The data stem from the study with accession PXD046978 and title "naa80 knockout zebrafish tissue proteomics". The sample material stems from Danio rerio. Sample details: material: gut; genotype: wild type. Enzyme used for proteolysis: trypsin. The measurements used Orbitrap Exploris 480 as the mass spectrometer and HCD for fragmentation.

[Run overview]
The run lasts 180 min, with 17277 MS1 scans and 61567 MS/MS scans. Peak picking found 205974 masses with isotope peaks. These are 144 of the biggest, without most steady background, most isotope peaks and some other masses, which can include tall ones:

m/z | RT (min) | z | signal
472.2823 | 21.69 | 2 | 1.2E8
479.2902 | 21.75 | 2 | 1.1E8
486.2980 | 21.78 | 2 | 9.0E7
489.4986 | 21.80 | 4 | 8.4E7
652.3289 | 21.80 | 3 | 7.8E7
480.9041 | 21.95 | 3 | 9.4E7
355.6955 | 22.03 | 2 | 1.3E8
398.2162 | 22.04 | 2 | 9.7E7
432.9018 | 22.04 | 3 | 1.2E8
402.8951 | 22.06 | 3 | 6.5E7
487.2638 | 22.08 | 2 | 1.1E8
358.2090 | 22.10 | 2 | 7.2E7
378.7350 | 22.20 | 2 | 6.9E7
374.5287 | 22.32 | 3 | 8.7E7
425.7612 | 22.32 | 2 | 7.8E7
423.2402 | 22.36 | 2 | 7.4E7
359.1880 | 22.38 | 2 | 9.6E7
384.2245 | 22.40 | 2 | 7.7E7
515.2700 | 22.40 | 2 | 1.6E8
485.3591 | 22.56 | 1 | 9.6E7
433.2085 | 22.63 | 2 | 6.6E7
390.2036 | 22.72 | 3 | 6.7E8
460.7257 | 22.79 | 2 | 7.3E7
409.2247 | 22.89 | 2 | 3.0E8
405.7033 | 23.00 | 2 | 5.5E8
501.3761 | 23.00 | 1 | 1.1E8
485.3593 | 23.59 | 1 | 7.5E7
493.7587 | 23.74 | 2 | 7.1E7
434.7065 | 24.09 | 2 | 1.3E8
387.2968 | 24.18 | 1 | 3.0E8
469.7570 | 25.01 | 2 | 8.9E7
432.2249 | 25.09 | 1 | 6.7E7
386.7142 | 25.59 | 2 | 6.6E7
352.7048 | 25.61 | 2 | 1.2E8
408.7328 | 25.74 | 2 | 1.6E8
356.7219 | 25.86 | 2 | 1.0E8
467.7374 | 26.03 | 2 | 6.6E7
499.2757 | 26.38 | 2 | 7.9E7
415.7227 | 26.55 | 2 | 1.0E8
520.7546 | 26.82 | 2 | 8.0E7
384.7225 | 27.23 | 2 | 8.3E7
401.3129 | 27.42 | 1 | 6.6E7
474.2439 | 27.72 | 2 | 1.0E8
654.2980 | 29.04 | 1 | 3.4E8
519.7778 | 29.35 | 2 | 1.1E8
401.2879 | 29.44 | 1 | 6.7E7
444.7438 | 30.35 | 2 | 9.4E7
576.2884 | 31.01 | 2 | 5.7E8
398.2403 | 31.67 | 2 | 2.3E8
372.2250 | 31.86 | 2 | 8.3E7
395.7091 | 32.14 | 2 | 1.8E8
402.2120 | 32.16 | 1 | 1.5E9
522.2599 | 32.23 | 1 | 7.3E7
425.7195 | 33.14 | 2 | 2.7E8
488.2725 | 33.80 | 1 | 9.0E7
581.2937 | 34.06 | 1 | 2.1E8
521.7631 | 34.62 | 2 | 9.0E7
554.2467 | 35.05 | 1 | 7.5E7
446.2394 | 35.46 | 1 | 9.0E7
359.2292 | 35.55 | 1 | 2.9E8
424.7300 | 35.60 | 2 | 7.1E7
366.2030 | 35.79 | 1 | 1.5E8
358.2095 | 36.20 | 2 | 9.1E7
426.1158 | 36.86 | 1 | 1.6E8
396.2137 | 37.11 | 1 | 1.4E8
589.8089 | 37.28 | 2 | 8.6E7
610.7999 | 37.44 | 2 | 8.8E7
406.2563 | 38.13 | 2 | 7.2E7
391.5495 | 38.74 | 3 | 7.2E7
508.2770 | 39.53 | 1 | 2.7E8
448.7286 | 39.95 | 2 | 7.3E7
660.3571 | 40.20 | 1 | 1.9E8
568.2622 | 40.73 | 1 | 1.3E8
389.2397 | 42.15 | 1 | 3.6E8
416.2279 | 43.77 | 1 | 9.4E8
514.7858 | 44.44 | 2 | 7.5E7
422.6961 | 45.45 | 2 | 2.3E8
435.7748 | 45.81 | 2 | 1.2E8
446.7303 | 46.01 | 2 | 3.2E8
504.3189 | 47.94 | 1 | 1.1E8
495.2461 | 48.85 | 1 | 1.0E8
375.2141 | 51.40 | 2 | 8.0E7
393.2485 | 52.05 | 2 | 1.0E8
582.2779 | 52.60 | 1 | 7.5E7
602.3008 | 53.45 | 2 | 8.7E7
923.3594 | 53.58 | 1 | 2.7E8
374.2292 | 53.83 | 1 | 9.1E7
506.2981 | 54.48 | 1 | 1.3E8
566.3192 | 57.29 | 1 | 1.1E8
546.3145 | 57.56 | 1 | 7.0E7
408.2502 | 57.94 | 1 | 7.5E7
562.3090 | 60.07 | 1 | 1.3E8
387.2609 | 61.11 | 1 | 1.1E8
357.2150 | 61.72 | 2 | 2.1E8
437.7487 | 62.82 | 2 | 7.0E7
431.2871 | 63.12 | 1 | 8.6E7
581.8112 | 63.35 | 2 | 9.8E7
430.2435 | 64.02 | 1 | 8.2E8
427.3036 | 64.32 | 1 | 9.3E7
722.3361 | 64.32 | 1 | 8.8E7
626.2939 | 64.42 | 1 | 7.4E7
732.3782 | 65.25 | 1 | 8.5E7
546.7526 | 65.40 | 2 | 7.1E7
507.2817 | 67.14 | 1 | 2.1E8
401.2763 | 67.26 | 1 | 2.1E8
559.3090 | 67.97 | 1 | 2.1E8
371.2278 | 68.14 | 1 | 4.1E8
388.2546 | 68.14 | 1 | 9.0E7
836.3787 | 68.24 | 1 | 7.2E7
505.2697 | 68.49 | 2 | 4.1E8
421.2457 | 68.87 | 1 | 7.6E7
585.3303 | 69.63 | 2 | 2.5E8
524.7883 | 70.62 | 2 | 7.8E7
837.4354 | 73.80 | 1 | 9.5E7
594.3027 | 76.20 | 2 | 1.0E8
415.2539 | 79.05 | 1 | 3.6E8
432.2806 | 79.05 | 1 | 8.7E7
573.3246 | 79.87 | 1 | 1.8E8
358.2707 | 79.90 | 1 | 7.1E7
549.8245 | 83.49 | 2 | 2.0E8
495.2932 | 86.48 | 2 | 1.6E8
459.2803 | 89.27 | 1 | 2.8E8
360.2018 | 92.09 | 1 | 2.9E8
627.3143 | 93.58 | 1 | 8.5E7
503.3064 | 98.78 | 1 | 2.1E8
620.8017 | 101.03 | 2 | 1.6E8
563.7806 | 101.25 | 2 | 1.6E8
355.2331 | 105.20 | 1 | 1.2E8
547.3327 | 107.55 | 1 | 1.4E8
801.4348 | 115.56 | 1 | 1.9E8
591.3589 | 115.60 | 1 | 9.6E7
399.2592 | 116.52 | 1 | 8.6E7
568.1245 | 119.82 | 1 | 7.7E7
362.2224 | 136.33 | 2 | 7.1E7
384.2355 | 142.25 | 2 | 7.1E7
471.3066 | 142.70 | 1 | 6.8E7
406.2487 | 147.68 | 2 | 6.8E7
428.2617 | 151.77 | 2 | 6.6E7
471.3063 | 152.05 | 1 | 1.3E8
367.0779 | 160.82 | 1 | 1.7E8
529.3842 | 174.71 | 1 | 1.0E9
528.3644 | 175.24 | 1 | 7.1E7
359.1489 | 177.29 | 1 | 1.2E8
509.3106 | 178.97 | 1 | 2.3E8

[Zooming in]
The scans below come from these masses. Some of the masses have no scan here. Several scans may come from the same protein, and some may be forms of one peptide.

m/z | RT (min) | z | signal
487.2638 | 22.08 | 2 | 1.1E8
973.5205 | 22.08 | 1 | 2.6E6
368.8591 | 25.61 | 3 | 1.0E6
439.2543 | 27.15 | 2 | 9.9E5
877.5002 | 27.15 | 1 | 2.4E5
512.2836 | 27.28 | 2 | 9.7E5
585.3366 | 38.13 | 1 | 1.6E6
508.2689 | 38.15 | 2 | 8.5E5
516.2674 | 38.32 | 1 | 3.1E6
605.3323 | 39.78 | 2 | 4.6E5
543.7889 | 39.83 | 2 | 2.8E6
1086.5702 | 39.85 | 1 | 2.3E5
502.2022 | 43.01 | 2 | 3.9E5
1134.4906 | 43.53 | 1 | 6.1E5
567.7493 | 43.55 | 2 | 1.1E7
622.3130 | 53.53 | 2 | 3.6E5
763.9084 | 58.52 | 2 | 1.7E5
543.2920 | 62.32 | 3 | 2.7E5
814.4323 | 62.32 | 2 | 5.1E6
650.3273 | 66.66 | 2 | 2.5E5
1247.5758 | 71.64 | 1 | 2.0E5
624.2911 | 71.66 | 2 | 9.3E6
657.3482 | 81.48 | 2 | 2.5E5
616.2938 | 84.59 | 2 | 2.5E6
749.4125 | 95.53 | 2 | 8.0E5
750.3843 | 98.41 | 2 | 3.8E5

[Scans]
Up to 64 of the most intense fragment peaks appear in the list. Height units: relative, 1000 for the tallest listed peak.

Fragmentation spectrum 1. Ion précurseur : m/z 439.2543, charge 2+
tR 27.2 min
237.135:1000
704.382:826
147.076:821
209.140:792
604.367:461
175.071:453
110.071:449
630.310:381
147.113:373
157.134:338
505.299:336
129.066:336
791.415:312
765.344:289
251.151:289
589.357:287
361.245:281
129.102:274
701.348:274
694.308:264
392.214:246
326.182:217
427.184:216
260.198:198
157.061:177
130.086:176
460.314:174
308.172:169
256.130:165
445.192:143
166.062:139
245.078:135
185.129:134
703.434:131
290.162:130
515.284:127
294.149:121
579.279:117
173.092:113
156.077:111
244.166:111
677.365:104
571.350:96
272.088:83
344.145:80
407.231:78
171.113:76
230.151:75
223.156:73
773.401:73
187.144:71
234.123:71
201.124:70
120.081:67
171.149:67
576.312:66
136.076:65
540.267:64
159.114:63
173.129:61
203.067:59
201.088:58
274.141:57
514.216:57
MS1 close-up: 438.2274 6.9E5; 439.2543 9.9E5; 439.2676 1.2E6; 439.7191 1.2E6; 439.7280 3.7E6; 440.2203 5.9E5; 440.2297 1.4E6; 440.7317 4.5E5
Explained peaks: y1 = 147.113 | y4 = 392.214 | y5 = 505.299 | y6 = 604.367 | y7 = 703.434 | b2 = 175.071 | b3 = 274.141 | y1-H2O = 129.102 | y1-NH3 = 130.086 | b2-H2O = 157.061 | b3-H2O = 256.130 | a2 = 147.076
Match: SSVVITGSK (0.99)

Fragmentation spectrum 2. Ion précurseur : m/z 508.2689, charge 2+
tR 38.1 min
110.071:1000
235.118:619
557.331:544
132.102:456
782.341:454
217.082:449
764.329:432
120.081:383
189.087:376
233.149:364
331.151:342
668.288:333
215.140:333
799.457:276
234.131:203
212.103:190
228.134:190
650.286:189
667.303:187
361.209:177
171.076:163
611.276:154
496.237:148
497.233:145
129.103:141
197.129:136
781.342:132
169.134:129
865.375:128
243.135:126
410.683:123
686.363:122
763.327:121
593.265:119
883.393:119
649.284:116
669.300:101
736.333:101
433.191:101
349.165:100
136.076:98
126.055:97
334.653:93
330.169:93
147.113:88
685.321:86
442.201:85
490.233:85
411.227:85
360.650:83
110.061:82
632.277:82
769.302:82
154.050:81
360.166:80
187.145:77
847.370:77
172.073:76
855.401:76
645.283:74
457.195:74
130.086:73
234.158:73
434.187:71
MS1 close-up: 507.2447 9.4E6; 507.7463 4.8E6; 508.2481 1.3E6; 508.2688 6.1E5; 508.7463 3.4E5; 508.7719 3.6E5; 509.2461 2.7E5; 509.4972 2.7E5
Explained peaks: y1 = 147.113 | y3 = 361.209 | y5 = 557.331 | y7 = 799.457 | b2 = 217.082 | b3 = 330.169 | y1-H2O = 129.103 | y1-NH3 = 130.086 | a2 = 189.087
Match: SELEPVVDK (0.98)

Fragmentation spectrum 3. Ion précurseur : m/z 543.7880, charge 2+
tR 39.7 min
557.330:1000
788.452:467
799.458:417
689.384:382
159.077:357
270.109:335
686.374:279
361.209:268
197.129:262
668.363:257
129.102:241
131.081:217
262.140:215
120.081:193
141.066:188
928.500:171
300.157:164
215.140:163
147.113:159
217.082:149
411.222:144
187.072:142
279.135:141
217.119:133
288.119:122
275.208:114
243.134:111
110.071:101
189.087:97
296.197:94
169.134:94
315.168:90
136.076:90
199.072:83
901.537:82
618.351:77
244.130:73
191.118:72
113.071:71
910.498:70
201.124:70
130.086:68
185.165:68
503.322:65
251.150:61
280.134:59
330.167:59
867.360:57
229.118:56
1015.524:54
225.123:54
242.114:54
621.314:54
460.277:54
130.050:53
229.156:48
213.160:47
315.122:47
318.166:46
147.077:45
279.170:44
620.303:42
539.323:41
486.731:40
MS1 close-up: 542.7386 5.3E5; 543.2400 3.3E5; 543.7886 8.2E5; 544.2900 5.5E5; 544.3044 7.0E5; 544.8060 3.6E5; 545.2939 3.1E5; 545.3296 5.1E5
Compared with scan 2, the neutral mass is about 71.04 Da heavier. Shared peaks include that scan's y1, y3, y5 and y7. Shifted by that mass: that scan's b2 to 288.119 (b3 here).
Explained peaks: y1 = 147.113 | y2 = 262.140 | y3 = 361.209 | y4 = 460.277 | y5 = 557.330 | y5++ = 279.170 | y6 = 686.374 | y7 = 799.458 | y8 = 928.500 | y9 = 1015.524 | b2 = 159.077 | b3 = 288.119 | y1-H2O = 129.102 | y1-NH3 = 130.086 | y2-H2O = 244.130 | y5-H2O = 539.323 | y6-H2O = 668.363 | y8-H2O = 910.498 | b2-H2O = 141.066 | b3-H2O = 270.109 | a2 = 131.081 | internal-PV-CO = 169.134 | internal-SE-CO = 189.087 | internal-PV = 197.129 | internal-SE-H2O = 199.072 | internal-EL-CO = 215.140 | internal-SE = 217.082 | internal-EL-H2O = 225.123 | internal-EL = 243.134 | internal-PVV = 296.197 | internal-SEL = 330.167 | internal-PVVD = 411.222
Match: ASELEPVVDK (0.99)

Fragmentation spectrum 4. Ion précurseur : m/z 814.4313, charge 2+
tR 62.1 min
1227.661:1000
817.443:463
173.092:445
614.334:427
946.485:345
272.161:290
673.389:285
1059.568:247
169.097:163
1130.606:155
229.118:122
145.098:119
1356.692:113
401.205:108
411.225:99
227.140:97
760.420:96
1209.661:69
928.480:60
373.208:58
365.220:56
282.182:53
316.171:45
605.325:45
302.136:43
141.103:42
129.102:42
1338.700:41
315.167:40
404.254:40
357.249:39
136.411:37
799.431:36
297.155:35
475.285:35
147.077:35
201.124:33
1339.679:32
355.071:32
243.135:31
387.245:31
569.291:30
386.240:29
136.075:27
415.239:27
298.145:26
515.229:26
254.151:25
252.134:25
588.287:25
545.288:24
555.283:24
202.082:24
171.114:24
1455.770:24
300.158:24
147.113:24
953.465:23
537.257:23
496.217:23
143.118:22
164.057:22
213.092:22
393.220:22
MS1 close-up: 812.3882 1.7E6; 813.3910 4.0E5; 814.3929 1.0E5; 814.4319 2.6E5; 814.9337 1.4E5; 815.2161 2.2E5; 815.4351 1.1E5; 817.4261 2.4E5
Explained peaks: y1 = 147.113 | y4 = 404.254 | y5 = 475.285 | y7 = 673.389 | y8 = 760.420 | y9 = 817.443 | y10 = 946.485 | y11 = 1059.568 | y12 = 1130.606 | y13 = 1227.661 | y13++ = 614.334 | y14 = 1356.692 | y15 = 1455.770 | b2 = 173.092 | b3 = 272.161 | b4 = 401.205 | b6 = 569.291 | y1-H2O = 129.102 | y4-H2O = 386.240 | y9-H2O = 799.431 | y10-H2O = 928.480 | y13-H2O++ = 605.325 | y14-H2O = 1338.700 | y14-NH3 = 1339.679 | b3-H2O = 254.151 | a2 = 145.098 | a4 = 373.208 | internal-PA-CO = 141.103 | internal-AV-CO = 143.118 | internal-PA = 169.097 | internal-AV = 171.114 | internal-SL = 201.124 | internal-VE = 229.118 | internal-LE = 243.135 | internal-PAL = 282.182 | internal-AVE = 300.158 | internal-EPAL = 411.225
Match: TAVEPALEGSPTAGSLK (0.99)

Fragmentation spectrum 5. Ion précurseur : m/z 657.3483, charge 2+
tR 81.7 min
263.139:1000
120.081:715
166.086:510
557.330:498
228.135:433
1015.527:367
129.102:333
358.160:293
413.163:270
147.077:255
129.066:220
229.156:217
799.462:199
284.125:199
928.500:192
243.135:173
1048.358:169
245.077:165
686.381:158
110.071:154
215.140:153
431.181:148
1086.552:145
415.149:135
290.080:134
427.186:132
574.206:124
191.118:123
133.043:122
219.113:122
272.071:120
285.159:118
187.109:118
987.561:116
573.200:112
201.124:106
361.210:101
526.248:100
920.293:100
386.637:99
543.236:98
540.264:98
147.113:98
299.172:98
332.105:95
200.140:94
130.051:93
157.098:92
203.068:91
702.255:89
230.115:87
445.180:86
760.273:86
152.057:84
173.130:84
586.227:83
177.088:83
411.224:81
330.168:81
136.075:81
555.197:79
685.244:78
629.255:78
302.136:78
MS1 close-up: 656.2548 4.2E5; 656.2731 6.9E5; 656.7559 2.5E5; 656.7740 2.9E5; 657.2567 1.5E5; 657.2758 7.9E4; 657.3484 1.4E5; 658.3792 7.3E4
Relative to scan 3, this peptide measures about 227.12 Da heavier. The peaks in common include that scan's y1, y3, y5, y7, y8 and y9.
Explained peaks: y1 = 147.113 | y3 = 361.210 | y5 = 557.330 | y7 = 799.462 | y8 = 928.500 | y9 = 1015.527 | b3 = 228.135 | b4 = 299.172 | y1-H2O = 129.102 | a3 = 200.140 | internal-SEL = 330.168 | internal-PVVD = 411.224
Match: GGLASELEPVVDK (0.90)

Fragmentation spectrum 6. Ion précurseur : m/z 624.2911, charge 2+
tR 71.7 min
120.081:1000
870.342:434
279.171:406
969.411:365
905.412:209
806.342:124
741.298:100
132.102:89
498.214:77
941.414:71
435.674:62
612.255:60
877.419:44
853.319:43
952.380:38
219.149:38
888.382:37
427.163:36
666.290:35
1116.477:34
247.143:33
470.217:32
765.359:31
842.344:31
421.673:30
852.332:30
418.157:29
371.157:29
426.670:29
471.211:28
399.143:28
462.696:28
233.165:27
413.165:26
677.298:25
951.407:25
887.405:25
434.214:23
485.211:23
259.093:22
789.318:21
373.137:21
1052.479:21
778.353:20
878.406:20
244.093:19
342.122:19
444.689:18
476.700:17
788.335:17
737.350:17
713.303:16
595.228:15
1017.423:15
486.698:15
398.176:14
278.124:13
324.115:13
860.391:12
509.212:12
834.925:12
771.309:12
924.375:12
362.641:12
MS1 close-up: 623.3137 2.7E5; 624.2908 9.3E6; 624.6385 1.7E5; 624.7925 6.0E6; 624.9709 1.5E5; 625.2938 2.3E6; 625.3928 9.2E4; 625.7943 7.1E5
Explained peaks: y1 = 132.102 | y2 = 279.171 | b3 = 342.122 | b4 = 399.143 | b5 = 498.214 | b6 = 612.255 | b7 = 741.298 | b7++ = 371.157 | b8 = 870.342 | b8++ = 435.674 | b9 = 969.411 | b9++ = 485.211 | b10 = 1116.477 | b3-CH4SO = 278.124 | b3-H2O = 324.115 | b5-CH4SO = 434.214 | b6-NH3 = 595.228 | b7-CH4SO = 677.298 | b7-NH3++ = 362.641 | b8-CH4SO = 806.342 | b8-H2O = 852.332 | b8-NH3 = 853.319 | b8-H2O++ = 426.670 | b8-NH3++ = 427.163 | b9-CH4SO = 905.412 | b9-H2O = 951.407 | b9-NH3 = 952.380 | b9-NH3++ = 476.700 | b10-CH4SO = 1052.479 | a5 = 470.217 | a7 = 713.303 | a8 = 842.344 | a9 = 941.414 | internal-VF-CO = 219.149 | internal-NE = 244.093 | internal-VF = 247.143 | internal-EE = 259.093 | internal-NEE = 373.137 | immonium F = 120.081
Match: GM[Oxidation]HGVNEEVFL (0.99)

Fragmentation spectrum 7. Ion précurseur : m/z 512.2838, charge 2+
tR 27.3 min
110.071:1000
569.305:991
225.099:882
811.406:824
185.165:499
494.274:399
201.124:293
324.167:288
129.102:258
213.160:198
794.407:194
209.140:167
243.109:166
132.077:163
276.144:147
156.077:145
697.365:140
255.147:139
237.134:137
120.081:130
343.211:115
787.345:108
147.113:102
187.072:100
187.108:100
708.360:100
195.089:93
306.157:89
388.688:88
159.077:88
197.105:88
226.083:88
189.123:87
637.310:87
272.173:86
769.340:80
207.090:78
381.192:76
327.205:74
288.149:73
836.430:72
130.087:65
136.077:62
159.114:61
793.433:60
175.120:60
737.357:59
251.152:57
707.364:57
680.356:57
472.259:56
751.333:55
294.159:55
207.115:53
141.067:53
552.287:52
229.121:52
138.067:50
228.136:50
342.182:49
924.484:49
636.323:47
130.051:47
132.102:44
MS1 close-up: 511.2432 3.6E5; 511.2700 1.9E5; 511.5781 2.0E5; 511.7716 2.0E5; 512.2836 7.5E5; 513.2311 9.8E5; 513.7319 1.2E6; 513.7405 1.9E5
Explained peaks: y1 = 175.120 | y2 = 272.173 | y3 = 343.211 | y4 = 472.259 | y5 = 569.305 | y6 = 697.365 | y7 = 811.406 | y8 = 924.484 | b2 = 213.160 | b3 = 327.205 | y2-NH3 = 255.147 | y5-NH3 = 552.287 | a2 = 185.165
Match: VINQPEAPR (0.99)

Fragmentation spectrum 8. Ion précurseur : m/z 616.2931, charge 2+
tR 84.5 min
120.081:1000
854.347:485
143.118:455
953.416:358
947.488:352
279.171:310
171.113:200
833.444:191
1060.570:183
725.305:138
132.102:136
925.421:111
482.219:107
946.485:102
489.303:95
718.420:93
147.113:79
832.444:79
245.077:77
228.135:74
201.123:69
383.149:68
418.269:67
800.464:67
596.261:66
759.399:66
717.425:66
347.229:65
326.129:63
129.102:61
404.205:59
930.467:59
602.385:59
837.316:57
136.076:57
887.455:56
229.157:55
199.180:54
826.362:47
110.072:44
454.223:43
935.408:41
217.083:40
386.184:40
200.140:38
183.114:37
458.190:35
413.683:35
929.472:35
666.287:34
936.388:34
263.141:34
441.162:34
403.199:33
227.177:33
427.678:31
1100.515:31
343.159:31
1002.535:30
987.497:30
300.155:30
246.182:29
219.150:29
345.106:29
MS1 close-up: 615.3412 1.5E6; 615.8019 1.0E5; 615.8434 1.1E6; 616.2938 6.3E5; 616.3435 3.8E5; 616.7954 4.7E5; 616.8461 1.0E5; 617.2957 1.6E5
Compared with scan 6, the neutral mass is about 16.00 Da lighter. The peaks in common include scan 6's y1 and y2. Shifted by that mass: that scan's b3 to 326.129, b4 to 383.149, b5 to 482.219, b6 to 596.261, b7 to 725.305.
Explained peaks: y1 = 132.102 | y2 = 279.171 | b3 = 326.129 | b4 = 383.149 | b5 = 482.219 | b6 = 596.261 | b7 = 725.305 | b8 = 854.347 | b8++ = 427.678 | b9 = 953.416 | b8-NH3 = 837.316 | b9-H2O = 935.408 | b9-NH3 = 936.388 | a5 = 454.223 | a9 = 925.421 | immonium H = 110.072 | immonium F = 120.081
Match: GMHGVNEEVFL (0.99)

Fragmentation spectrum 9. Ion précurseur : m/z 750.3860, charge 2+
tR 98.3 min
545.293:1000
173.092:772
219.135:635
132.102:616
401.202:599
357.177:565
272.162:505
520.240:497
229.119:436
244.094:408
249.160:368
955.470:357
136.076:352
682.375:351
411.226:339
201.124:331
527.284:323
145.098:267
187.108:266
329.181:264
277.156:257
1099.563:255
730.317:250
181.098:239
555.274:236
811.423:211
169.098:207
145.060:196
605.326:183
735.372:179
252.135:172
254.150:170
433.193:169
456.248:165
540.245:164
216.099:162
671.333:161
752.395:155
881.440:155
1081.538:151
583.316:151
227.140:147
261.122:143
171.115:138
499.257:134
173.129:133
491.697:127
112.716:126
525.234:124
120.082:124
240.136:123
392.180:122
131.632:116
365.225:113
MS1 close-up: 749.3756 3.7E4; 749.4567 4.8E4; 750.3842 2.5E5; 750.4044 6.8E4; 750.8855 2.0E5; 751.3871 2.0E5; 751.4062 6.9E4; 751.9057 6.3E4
Against scan 4, the neutral mass is about 128.09 Da lighter. The peaks in common include that scan's b2, b3 and b4. Moved by the same mass: scan 4's y7 to 545.293 (y6 here), y13 to 1099.563 (y12 here).
Explained peaks: y1 = 132.102 | y2 = 219.135 | y6 = 545.293 | y12 = 1099.563 | b2 = 173.092 | b3 = 272.162 | b4 = 401.202 | b7 = 682.375 | b8 = 811.423 | b10 = 955.470 | y2-H2O = 201.124 | y4-H2O = 329.181 | y6-H2O = 527.284 | y8-H2O = 671.333 | y12-H2O = 1081.538 | b3-H2O = 254.150 | a2 = 145.098 | internal-GS = 145.060 | internal-PA = 169.098 | internal-AV = 171.115 | internal-AGS = 216.099 | internal-VE = 229.119 | internal-SPTA = 357.177 | internal-EPAL = 411.226 | internal-PALEGS = 555.274
Match: TAVEPALEGSPTAGSL (0.99)

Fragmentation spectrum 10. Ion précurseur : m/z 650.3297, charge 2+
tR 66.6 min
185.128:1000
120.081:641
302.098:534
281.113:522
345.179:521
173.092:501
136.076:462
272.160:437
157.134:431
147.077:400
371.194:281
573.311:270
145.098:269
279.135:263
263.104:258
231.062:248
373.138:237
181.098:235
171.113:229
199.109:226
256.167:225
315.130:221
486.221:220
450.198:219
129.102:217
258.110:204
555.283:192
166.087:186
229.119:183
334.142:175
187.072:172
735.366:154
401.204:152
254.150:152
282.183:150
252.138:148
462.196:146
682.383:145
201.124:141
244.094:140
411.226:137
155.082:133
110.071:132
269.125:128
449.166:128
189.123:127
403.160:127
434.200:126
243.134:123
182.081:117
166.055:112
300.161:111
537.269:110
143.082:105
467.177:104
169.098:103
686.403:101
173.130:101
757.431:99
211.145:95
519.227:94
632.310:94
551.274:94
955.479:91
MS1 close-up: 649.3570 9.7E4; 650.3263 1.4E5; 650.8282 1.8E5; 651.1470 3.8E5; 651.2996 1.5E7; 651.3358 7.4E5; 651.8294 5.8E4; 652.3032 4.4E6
Relative to scan 9, the neutral mass is about 200.11 Da lighter. The peaks in common include that scan's b2, b3, b4, b7 and b10. Moved by the same mass: scan 9's y6 to 345.179 (y4 here).
Explained peaks: y2 = 147.077 | y4 = 345.179 | b2 = 173.092 | b3 = 272.160 | b4 = 401.204 | b7 = 682.383 | b10 = 955.479 | b2-H2O = 155.082 | b3-H2O = 254.150 | a2 = 145.098 | internal-PAL = 282.183 | internal-ALEG = 371.194 | internal-EPAL = 411.226
Match: TAVEPALEGSPTAG (0.65)

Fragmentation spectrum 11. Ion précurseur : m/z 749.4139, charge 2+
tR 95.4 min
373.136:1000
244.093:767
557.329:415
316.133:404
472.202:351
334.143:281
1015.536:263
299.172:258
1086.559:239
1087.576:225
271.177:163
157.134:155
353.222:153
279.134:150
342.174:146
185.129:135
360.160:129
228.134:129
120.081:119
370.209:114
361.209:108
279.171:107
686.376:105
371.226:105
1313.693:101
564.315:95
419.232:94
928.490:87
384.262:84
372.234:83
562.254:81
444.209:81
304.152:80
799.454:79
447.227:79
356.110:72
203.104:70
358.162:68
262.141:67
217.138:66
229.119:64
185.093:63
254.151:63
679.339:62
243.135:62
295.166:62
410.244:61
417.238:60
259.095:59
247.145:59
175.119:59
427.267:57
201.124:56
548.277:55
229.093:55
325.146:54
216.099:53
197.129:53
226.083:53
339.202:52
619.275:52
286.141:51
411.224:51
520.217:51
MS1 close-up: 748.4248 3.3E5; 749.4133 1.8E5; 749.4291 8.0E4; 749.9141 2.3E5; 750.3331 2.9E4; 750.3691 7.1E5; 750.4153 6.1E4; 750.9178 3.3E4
Relative to scan 5, this peptide measures about 184.13 Da heavier. Shared peaks include scan 5's y3, y5, y7, y8 and y9.
Explained peaks: y2 = 262.141 | y3 = 361.209 | y5 = 557.329 | y6 = 686.376 | y7 = 799.454 | y8 = 928.490 | y9 = 1015.536 | y10 = 1086.559 | y13 = 1313.693 | b2 = 185.129 | b4 = 299.172 | a2 = 157.134 | a4 = 271.177 | internal-GGL = 228.134 | internal-PVVD = 411.224
Match: IAGGLASELEPVVDK (0.99)

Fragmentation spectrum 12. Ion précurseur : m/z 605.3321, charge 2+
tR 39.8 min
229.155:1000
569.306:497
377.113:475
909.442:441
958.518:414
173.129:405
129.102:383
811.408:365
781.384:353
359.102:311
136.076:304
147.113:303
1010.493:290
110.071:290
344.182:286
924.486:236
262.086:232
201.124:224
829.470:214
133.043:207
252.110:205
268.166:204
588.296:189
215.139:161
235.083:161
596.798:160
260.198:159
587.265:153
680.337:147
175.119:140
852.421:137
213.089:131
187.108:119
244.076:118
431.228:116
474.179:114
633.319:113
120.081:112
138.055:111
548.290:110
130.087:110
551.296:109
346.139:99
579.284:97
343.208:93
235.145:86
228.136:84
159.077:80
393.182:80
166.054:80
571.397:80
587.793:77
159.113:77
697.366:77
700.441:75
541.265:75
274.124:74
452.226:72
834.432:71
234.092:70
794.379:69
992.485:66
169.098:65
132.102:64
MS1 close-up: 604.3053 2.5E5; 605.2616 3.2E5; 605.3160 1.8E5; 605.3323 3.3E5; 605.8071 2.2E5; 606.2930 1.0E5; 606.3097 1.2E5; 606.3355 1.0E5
Compared with scan 7, this peptide measures about 186.10 Da heavier. Shared peaks include scan 7's y1, y3, y5, y6, y7 and y8.
Explained peaks: y1 = 175.119 | y3 = 343.208 | y5 = 569.306 | y6 = 697.366 | y7 = 811.408 | y8 = 924.486 | b2 = 187.108 | y5-H2O = 551.296 | y6-NH3 = 680.337 | y7-NH3 = 794.379 | b2-H2O = 169.098 | b3-H2O = 268.166 | a2 = 159.113
Match: VSVINQPEAPR (0.99)

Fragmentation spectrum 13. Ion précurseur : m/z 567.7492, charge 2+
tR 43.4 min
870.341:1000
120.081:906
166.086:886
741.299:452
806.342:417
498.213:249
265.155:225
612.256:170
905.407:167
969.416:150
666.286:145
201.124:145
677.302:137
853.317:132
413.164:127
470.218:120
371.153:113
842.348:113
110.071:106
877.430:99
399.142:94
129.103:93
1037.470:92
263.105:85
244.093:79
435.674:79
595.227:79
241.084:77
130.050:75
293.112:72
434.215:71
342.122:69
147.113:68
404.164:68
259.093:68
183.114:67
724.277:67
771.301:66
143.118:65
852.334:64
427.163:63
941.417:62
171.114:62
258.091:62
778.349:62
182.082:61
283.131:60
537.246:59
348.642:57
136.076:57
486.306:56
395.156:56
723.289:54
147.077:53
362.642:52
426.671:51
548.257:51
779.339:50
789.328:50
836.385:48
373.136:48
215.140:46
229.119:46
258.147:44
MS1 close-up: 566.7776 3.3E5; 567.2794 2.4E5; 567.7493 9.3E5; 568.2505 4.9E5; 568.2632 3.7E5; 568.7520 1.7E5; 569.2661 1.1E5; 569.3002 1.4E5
Against scan 6, the neutral mass is about 113.08 Da lighter. Shared peaks include scan 6's b4, b5, b6, b7, b7++, b8, b8++ and b9. Shifted by that mass: that scan's y2 to 166.086 (y1 here).
Explained peaks: y1 = 166.086 | y2 = 265.155 | b3 = 342.122 | b4 = 399.142 | b5 = 498.213 | b6 = 612.256 | b7 = 741.299 | b7++ = 371.153 | b8 = 870.341 | b8++ = 435.674 | b9 = 969.416 | b5-CH4SO = 434.215 | b6-CH4SO = 548.257 | b6-NH3 = 595.227 | b7-CH4SO = 677.302 | b7-H2O = 723.289 | b7-NH3 = 724.277 | b7-NH3++ = 362.642 | b8-CH4SO = 806.342 | b8-H2O = 852.334 | b8-NH3 = 853.317 | b8-H2O++ = 426.671 | b8-NH3++ = 427.163 | b9-CH4SO = 905.407 | a5 = 470.218 | a8 = 842.348 | a9 = 941.417 | internal-EV-CO = 201.124 | internal-EV = 229.119 | internal-EE-H2O = 241.084 | internal-NE = 244.093 | internal-EE = 259.093 | internal-NEE = 373.136 | immonium H = 110.071 | immonium F = 120.081
Match: GM[Oxidation]HGVNEEVF (0.99)

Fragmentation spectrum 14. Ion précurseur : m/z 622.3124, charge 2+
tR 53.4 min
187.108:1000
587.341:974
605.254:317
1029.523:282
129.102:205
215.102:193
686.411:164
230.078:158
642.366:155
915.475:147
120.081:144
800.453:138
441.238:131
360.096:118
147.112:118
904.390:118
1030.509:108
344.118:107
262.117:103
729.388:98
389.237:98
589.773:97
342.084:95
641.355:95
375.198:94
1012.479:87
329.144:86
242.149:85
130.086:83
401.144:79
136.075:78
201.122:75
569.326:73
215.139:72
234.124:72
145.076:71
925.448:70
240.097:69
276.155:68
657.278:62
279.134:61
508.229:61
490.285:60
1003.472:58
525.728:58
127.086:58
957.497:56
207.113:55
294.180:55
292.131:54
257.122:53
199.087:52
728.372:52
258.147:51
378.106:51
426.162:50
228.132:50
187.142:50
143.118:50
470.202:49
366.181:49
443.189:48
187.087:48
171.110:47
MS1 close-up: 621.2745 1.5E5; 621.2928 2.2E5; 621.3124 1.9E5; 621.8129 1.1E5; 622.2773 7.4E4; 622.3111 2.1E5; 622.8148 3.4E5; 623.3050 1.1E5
Explained peaks: y1 = 147.112 | y2 = 276.155 | y3 = 389.237 | y4 = 490.285 | y5 = 587.341 | y6 = 686.411 | y7 = 800.453 | y8 = 915.475 | y9 = 1029.523 | b2 = 215.102 | b3 = 329.144 | b6 = 657.278 | y1-H2O = 129.102 | y1-NH3 = 130.086 | y2-H2O = 258.147 | y5-H2O = 569.326 | y9-NH3 = 1012.479 | b4-H2O = 426.162 | a2 = 187.108 | internal-TL-CO = 187.142 | internal-TL = 215.139 | internal-ND = 230.078 | internal-NDN = 344.118 | internal-VNDN = 443.189
Match: DVNDNVPTLEK (0.99)

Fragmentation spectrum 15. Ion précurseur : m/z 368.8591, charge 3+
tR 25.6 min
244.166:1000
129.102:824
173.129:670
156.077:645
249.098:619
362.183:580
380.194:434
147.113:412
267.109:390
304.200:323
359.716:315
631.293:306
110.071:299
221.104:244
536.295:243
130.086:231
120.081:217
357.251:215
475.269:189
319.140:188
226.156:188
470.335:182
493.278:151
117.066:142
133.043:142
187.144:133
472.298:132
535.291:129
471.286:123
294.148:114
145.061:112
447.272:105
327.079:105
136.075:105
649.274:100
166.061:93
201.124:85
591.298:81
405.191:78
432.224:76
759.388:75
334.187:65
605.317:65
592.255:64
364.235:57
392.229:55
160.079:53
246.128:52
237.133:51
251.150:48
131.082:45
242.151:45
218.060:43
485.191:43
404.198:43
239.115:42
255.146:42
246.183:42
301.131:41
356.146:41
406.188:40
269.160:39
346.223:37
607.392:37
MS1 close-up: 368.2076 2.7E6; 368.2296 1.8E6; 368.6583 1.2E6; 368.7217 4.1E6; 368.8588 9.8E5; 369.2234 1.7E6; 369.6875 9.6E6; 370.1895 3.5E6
Explained peaks: y1 = 147.113 | y5 = 631.293 | y6 = 759.388 | y6++ = 380.194 | y1-H2O = 129.102 | y1-NH3 = 130.086
Match: MTLKPEEEK (0.75)

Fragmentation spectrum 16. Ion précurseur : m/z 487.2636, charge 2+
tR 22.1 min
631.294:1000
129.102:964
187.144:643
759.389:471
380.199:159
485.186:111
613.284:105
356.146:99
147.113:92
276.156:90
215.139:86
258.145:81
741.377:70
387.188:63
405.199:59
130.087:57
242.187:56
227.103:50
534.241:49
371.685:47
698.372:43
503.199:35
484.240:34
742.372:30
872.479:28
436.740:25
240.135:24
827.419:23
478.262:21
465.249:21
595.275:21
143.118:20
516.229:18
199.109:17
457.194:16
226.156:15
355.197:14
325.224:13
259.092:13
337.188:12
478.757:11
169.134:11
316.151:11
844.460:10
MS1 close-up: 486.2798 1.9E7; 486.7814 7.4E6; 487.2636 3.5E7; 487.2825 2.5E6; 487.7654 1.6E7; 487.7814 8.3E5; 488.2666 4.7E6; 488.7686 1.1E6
Explained peaks: y1 = 147.113 | y2 = 276.156 | y3 = 405.199 | y4 = 534.241 | y5 = 631.294 | y5++ = 316.151 | y6 = 759.389 | y6++ = 380.199 | y7 = 872.479 | y7++ = 436.740 | b2 = 215.139 | b6 = 698.372 | b7 = 827.419 | y1-H2O = 129.102 | y1-NH3 = 130.087 | y2-H2O = 258.145 | y3-H2O = 387.188 | y4-H2O = 516.229 | y5-H2O = 613.284 | y6-H2O = 741.377 | y6-NH3++ = 371.685 | b3-H2O = 325.224 | a2 = 187.144 | precursor-H2O++ = 478.262 | internal-PE-CO = 199.109 | internal-KP = 226.156 | internal-PE = 227.103 | internal-LK = 242.187 | internal-EE = 259.092 | internal-KPE-H2O = 337.188 | internal-KPE = 355.197 | internal-PEE = 356.146 | internal-KPEE = 484.240 | internal-PEEE = 485.186
Match: TLKPEEEK (0.99)

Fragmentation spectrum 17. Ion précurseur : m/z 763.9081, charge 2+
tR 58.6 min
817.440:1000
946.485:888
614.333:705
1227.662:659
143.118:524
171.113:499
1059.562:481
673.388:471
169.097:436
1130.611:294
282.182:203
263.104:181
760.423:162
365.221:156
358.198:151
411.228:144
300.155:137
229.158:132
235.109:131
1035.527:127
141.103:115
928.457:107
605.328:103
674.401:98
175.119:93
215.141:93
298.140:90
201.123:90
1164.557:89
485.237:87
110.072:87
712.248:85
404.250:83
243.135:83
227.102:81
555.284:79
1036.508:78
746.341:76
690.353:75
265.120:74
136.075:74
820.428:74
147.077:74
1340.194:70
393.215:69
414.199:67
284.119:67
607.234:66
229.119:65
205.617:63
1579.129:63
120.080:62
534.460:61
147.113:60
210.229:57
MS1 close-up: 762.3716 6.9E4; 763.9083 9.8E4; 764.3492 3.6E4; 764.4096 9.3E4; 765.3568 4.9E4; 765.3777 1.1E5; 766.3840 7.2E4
Compared with scan 4, the neutral mass is about 101.05 Da lighter. The peaks in common include scan 4's y7, y8, y9, y10, y11, y12, y13 and y13++. Moved by the same mass: scan 4's b3 to 171.113 (b2 here), b4 to 300.155 (b3 here).
Explained peaks: y1 = 147.113 | y4 = 404.250 | y7 = 673.388 | y8 = 760.423 | y9 = 817.440 | y10 = 946.485 | y11 = 1059.562 | y12 = 1130.611 | y13 = 1227.662 | y13++ = 614.333 | b2 = 171.113 | b3 = 300.155 | y13-H2O++ = 605.328 | a2 = 143.118 | internal-PA-CO = 141.103 | internal-PA = 169.097 | internal-SL = 201.123 | internal-LE-CO = 215.141 | internal-EP = 227.102 | internal-VE = 229.119 | internal-LE = 243.135 | internal-PAL = 282.182 | internal-EPA = 298.140 | internal-PTAGS = 414.199
Match: AVEPALEGSPTAGSLK (0.99)

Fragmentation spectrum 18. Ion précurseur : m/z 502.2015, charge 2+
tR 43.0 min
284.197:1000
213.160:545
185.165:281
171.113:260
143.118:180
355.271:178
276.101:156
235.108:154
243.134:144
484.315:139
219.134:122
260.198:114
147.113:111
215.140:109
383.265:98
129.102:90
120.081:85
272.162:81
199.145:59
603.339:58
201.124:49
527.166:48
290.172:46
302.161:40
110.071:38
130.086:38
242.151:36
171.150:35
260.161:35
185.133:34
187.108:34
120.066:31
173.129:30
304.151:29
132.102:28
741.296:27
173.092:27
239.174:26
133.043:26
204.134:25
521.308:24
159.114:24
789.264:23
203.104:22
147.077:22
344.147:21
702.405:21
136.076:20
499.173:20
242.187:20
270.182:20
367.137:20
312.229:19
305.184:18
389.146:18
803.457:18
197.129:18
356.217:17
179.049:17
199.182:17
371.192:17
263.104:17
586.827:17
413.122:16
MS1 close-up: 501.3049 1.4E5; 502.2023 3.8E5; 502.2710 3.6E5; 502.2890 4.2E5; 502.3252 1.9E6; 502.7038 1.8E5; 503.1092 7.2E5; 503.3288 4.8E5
Explained peaks: none
Match: no peptide assigned

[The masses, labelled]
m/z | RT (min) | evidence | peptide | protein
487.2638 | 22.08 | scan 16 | TLKPEEEK | ldha
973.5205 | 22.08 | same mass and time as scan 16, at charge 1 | TLKPEEEK | ldha
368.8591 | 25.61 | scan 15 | MTLKPEEEK (uncertain) | ldha, if the peptide is right
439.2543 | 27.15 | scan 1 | SSVVITGSK | dsg2l
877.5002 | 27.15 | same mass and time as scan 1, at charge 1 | SSVVITGSK | dsg2l
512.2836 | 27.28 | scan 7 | VINQPEAPR | dsg2l
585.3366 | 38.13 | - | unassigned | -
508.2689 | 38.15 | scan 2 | SELEPVVDK | apoa2
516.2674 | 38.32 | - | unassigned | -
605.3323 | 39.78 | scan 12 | VSVINQPEAPR | dsg2l
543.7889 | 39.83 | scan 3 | ASELEPVVDK | apoa2
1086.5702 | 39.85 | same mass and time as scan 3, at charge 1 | ASELEPVVDK | apoa2
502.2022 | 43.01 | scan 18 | unassigned | -
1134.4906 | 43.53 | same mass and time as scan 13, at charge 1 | GM[Oxidation]HGVNEEVF | ldha
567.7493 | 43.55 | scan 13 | GM[Oxidation]HGVNEEVF | ldha
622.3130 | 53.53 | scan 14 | DVNDNVPTLEK | dsg2l
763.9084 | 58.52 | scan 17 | AVEPALEGSPTAGSLK | apoa2
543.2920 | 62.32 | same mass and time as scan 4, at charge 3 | TAVEPALEGSPTAGSLK | apoa2
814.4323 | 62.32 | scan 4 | TAVEPALEGSPTAGSLK | apoa2
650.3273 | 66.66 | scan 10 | TAVEPALEGSPTAG (uncertain) | apoa2, if the peptide is right
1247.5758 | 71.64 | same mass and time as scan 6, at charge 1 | GM[Oxidation]HGVNEEVFL | ldha
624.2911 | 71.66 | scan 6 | GM[Oxidation]HGVNEEVFL | ldha
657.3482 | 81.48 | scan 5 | GGLASELEPVVDK | apoa2
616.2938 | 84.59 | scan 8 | GMHGVNEEVFL | ldha
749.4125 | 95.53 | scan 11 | IAGGLASELEPVVDK | apoa2
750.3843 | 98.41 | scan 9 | TAVEPALEGSPTAGSL | apoa2

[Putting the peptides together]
- Scans 1, 7, 12 and 14: 4 peptides of Desmoglein-2-like protein (dsg2l, A0A8M2BIB6). These scans cover residues 287-297, 385-393 and 399-409 of its 1063 residues.
- Scans 2, 3, 4, 5, 9, 11 and 17: 7 peptides of Apolipoprotein A-II (apoa2, B3DFP9). These scans cover residues 53-69 and 87-101 of its 141 residues. Scan 10 may belong here too.
- Scans 6, 8, 13 and 16: 3 peptides of L-lactate dehydrogenase A chain (ldha, Q9PVK5). These scans cover residues 280-290 and 308-315 of its 333 residues. Scan 15 may belong here too.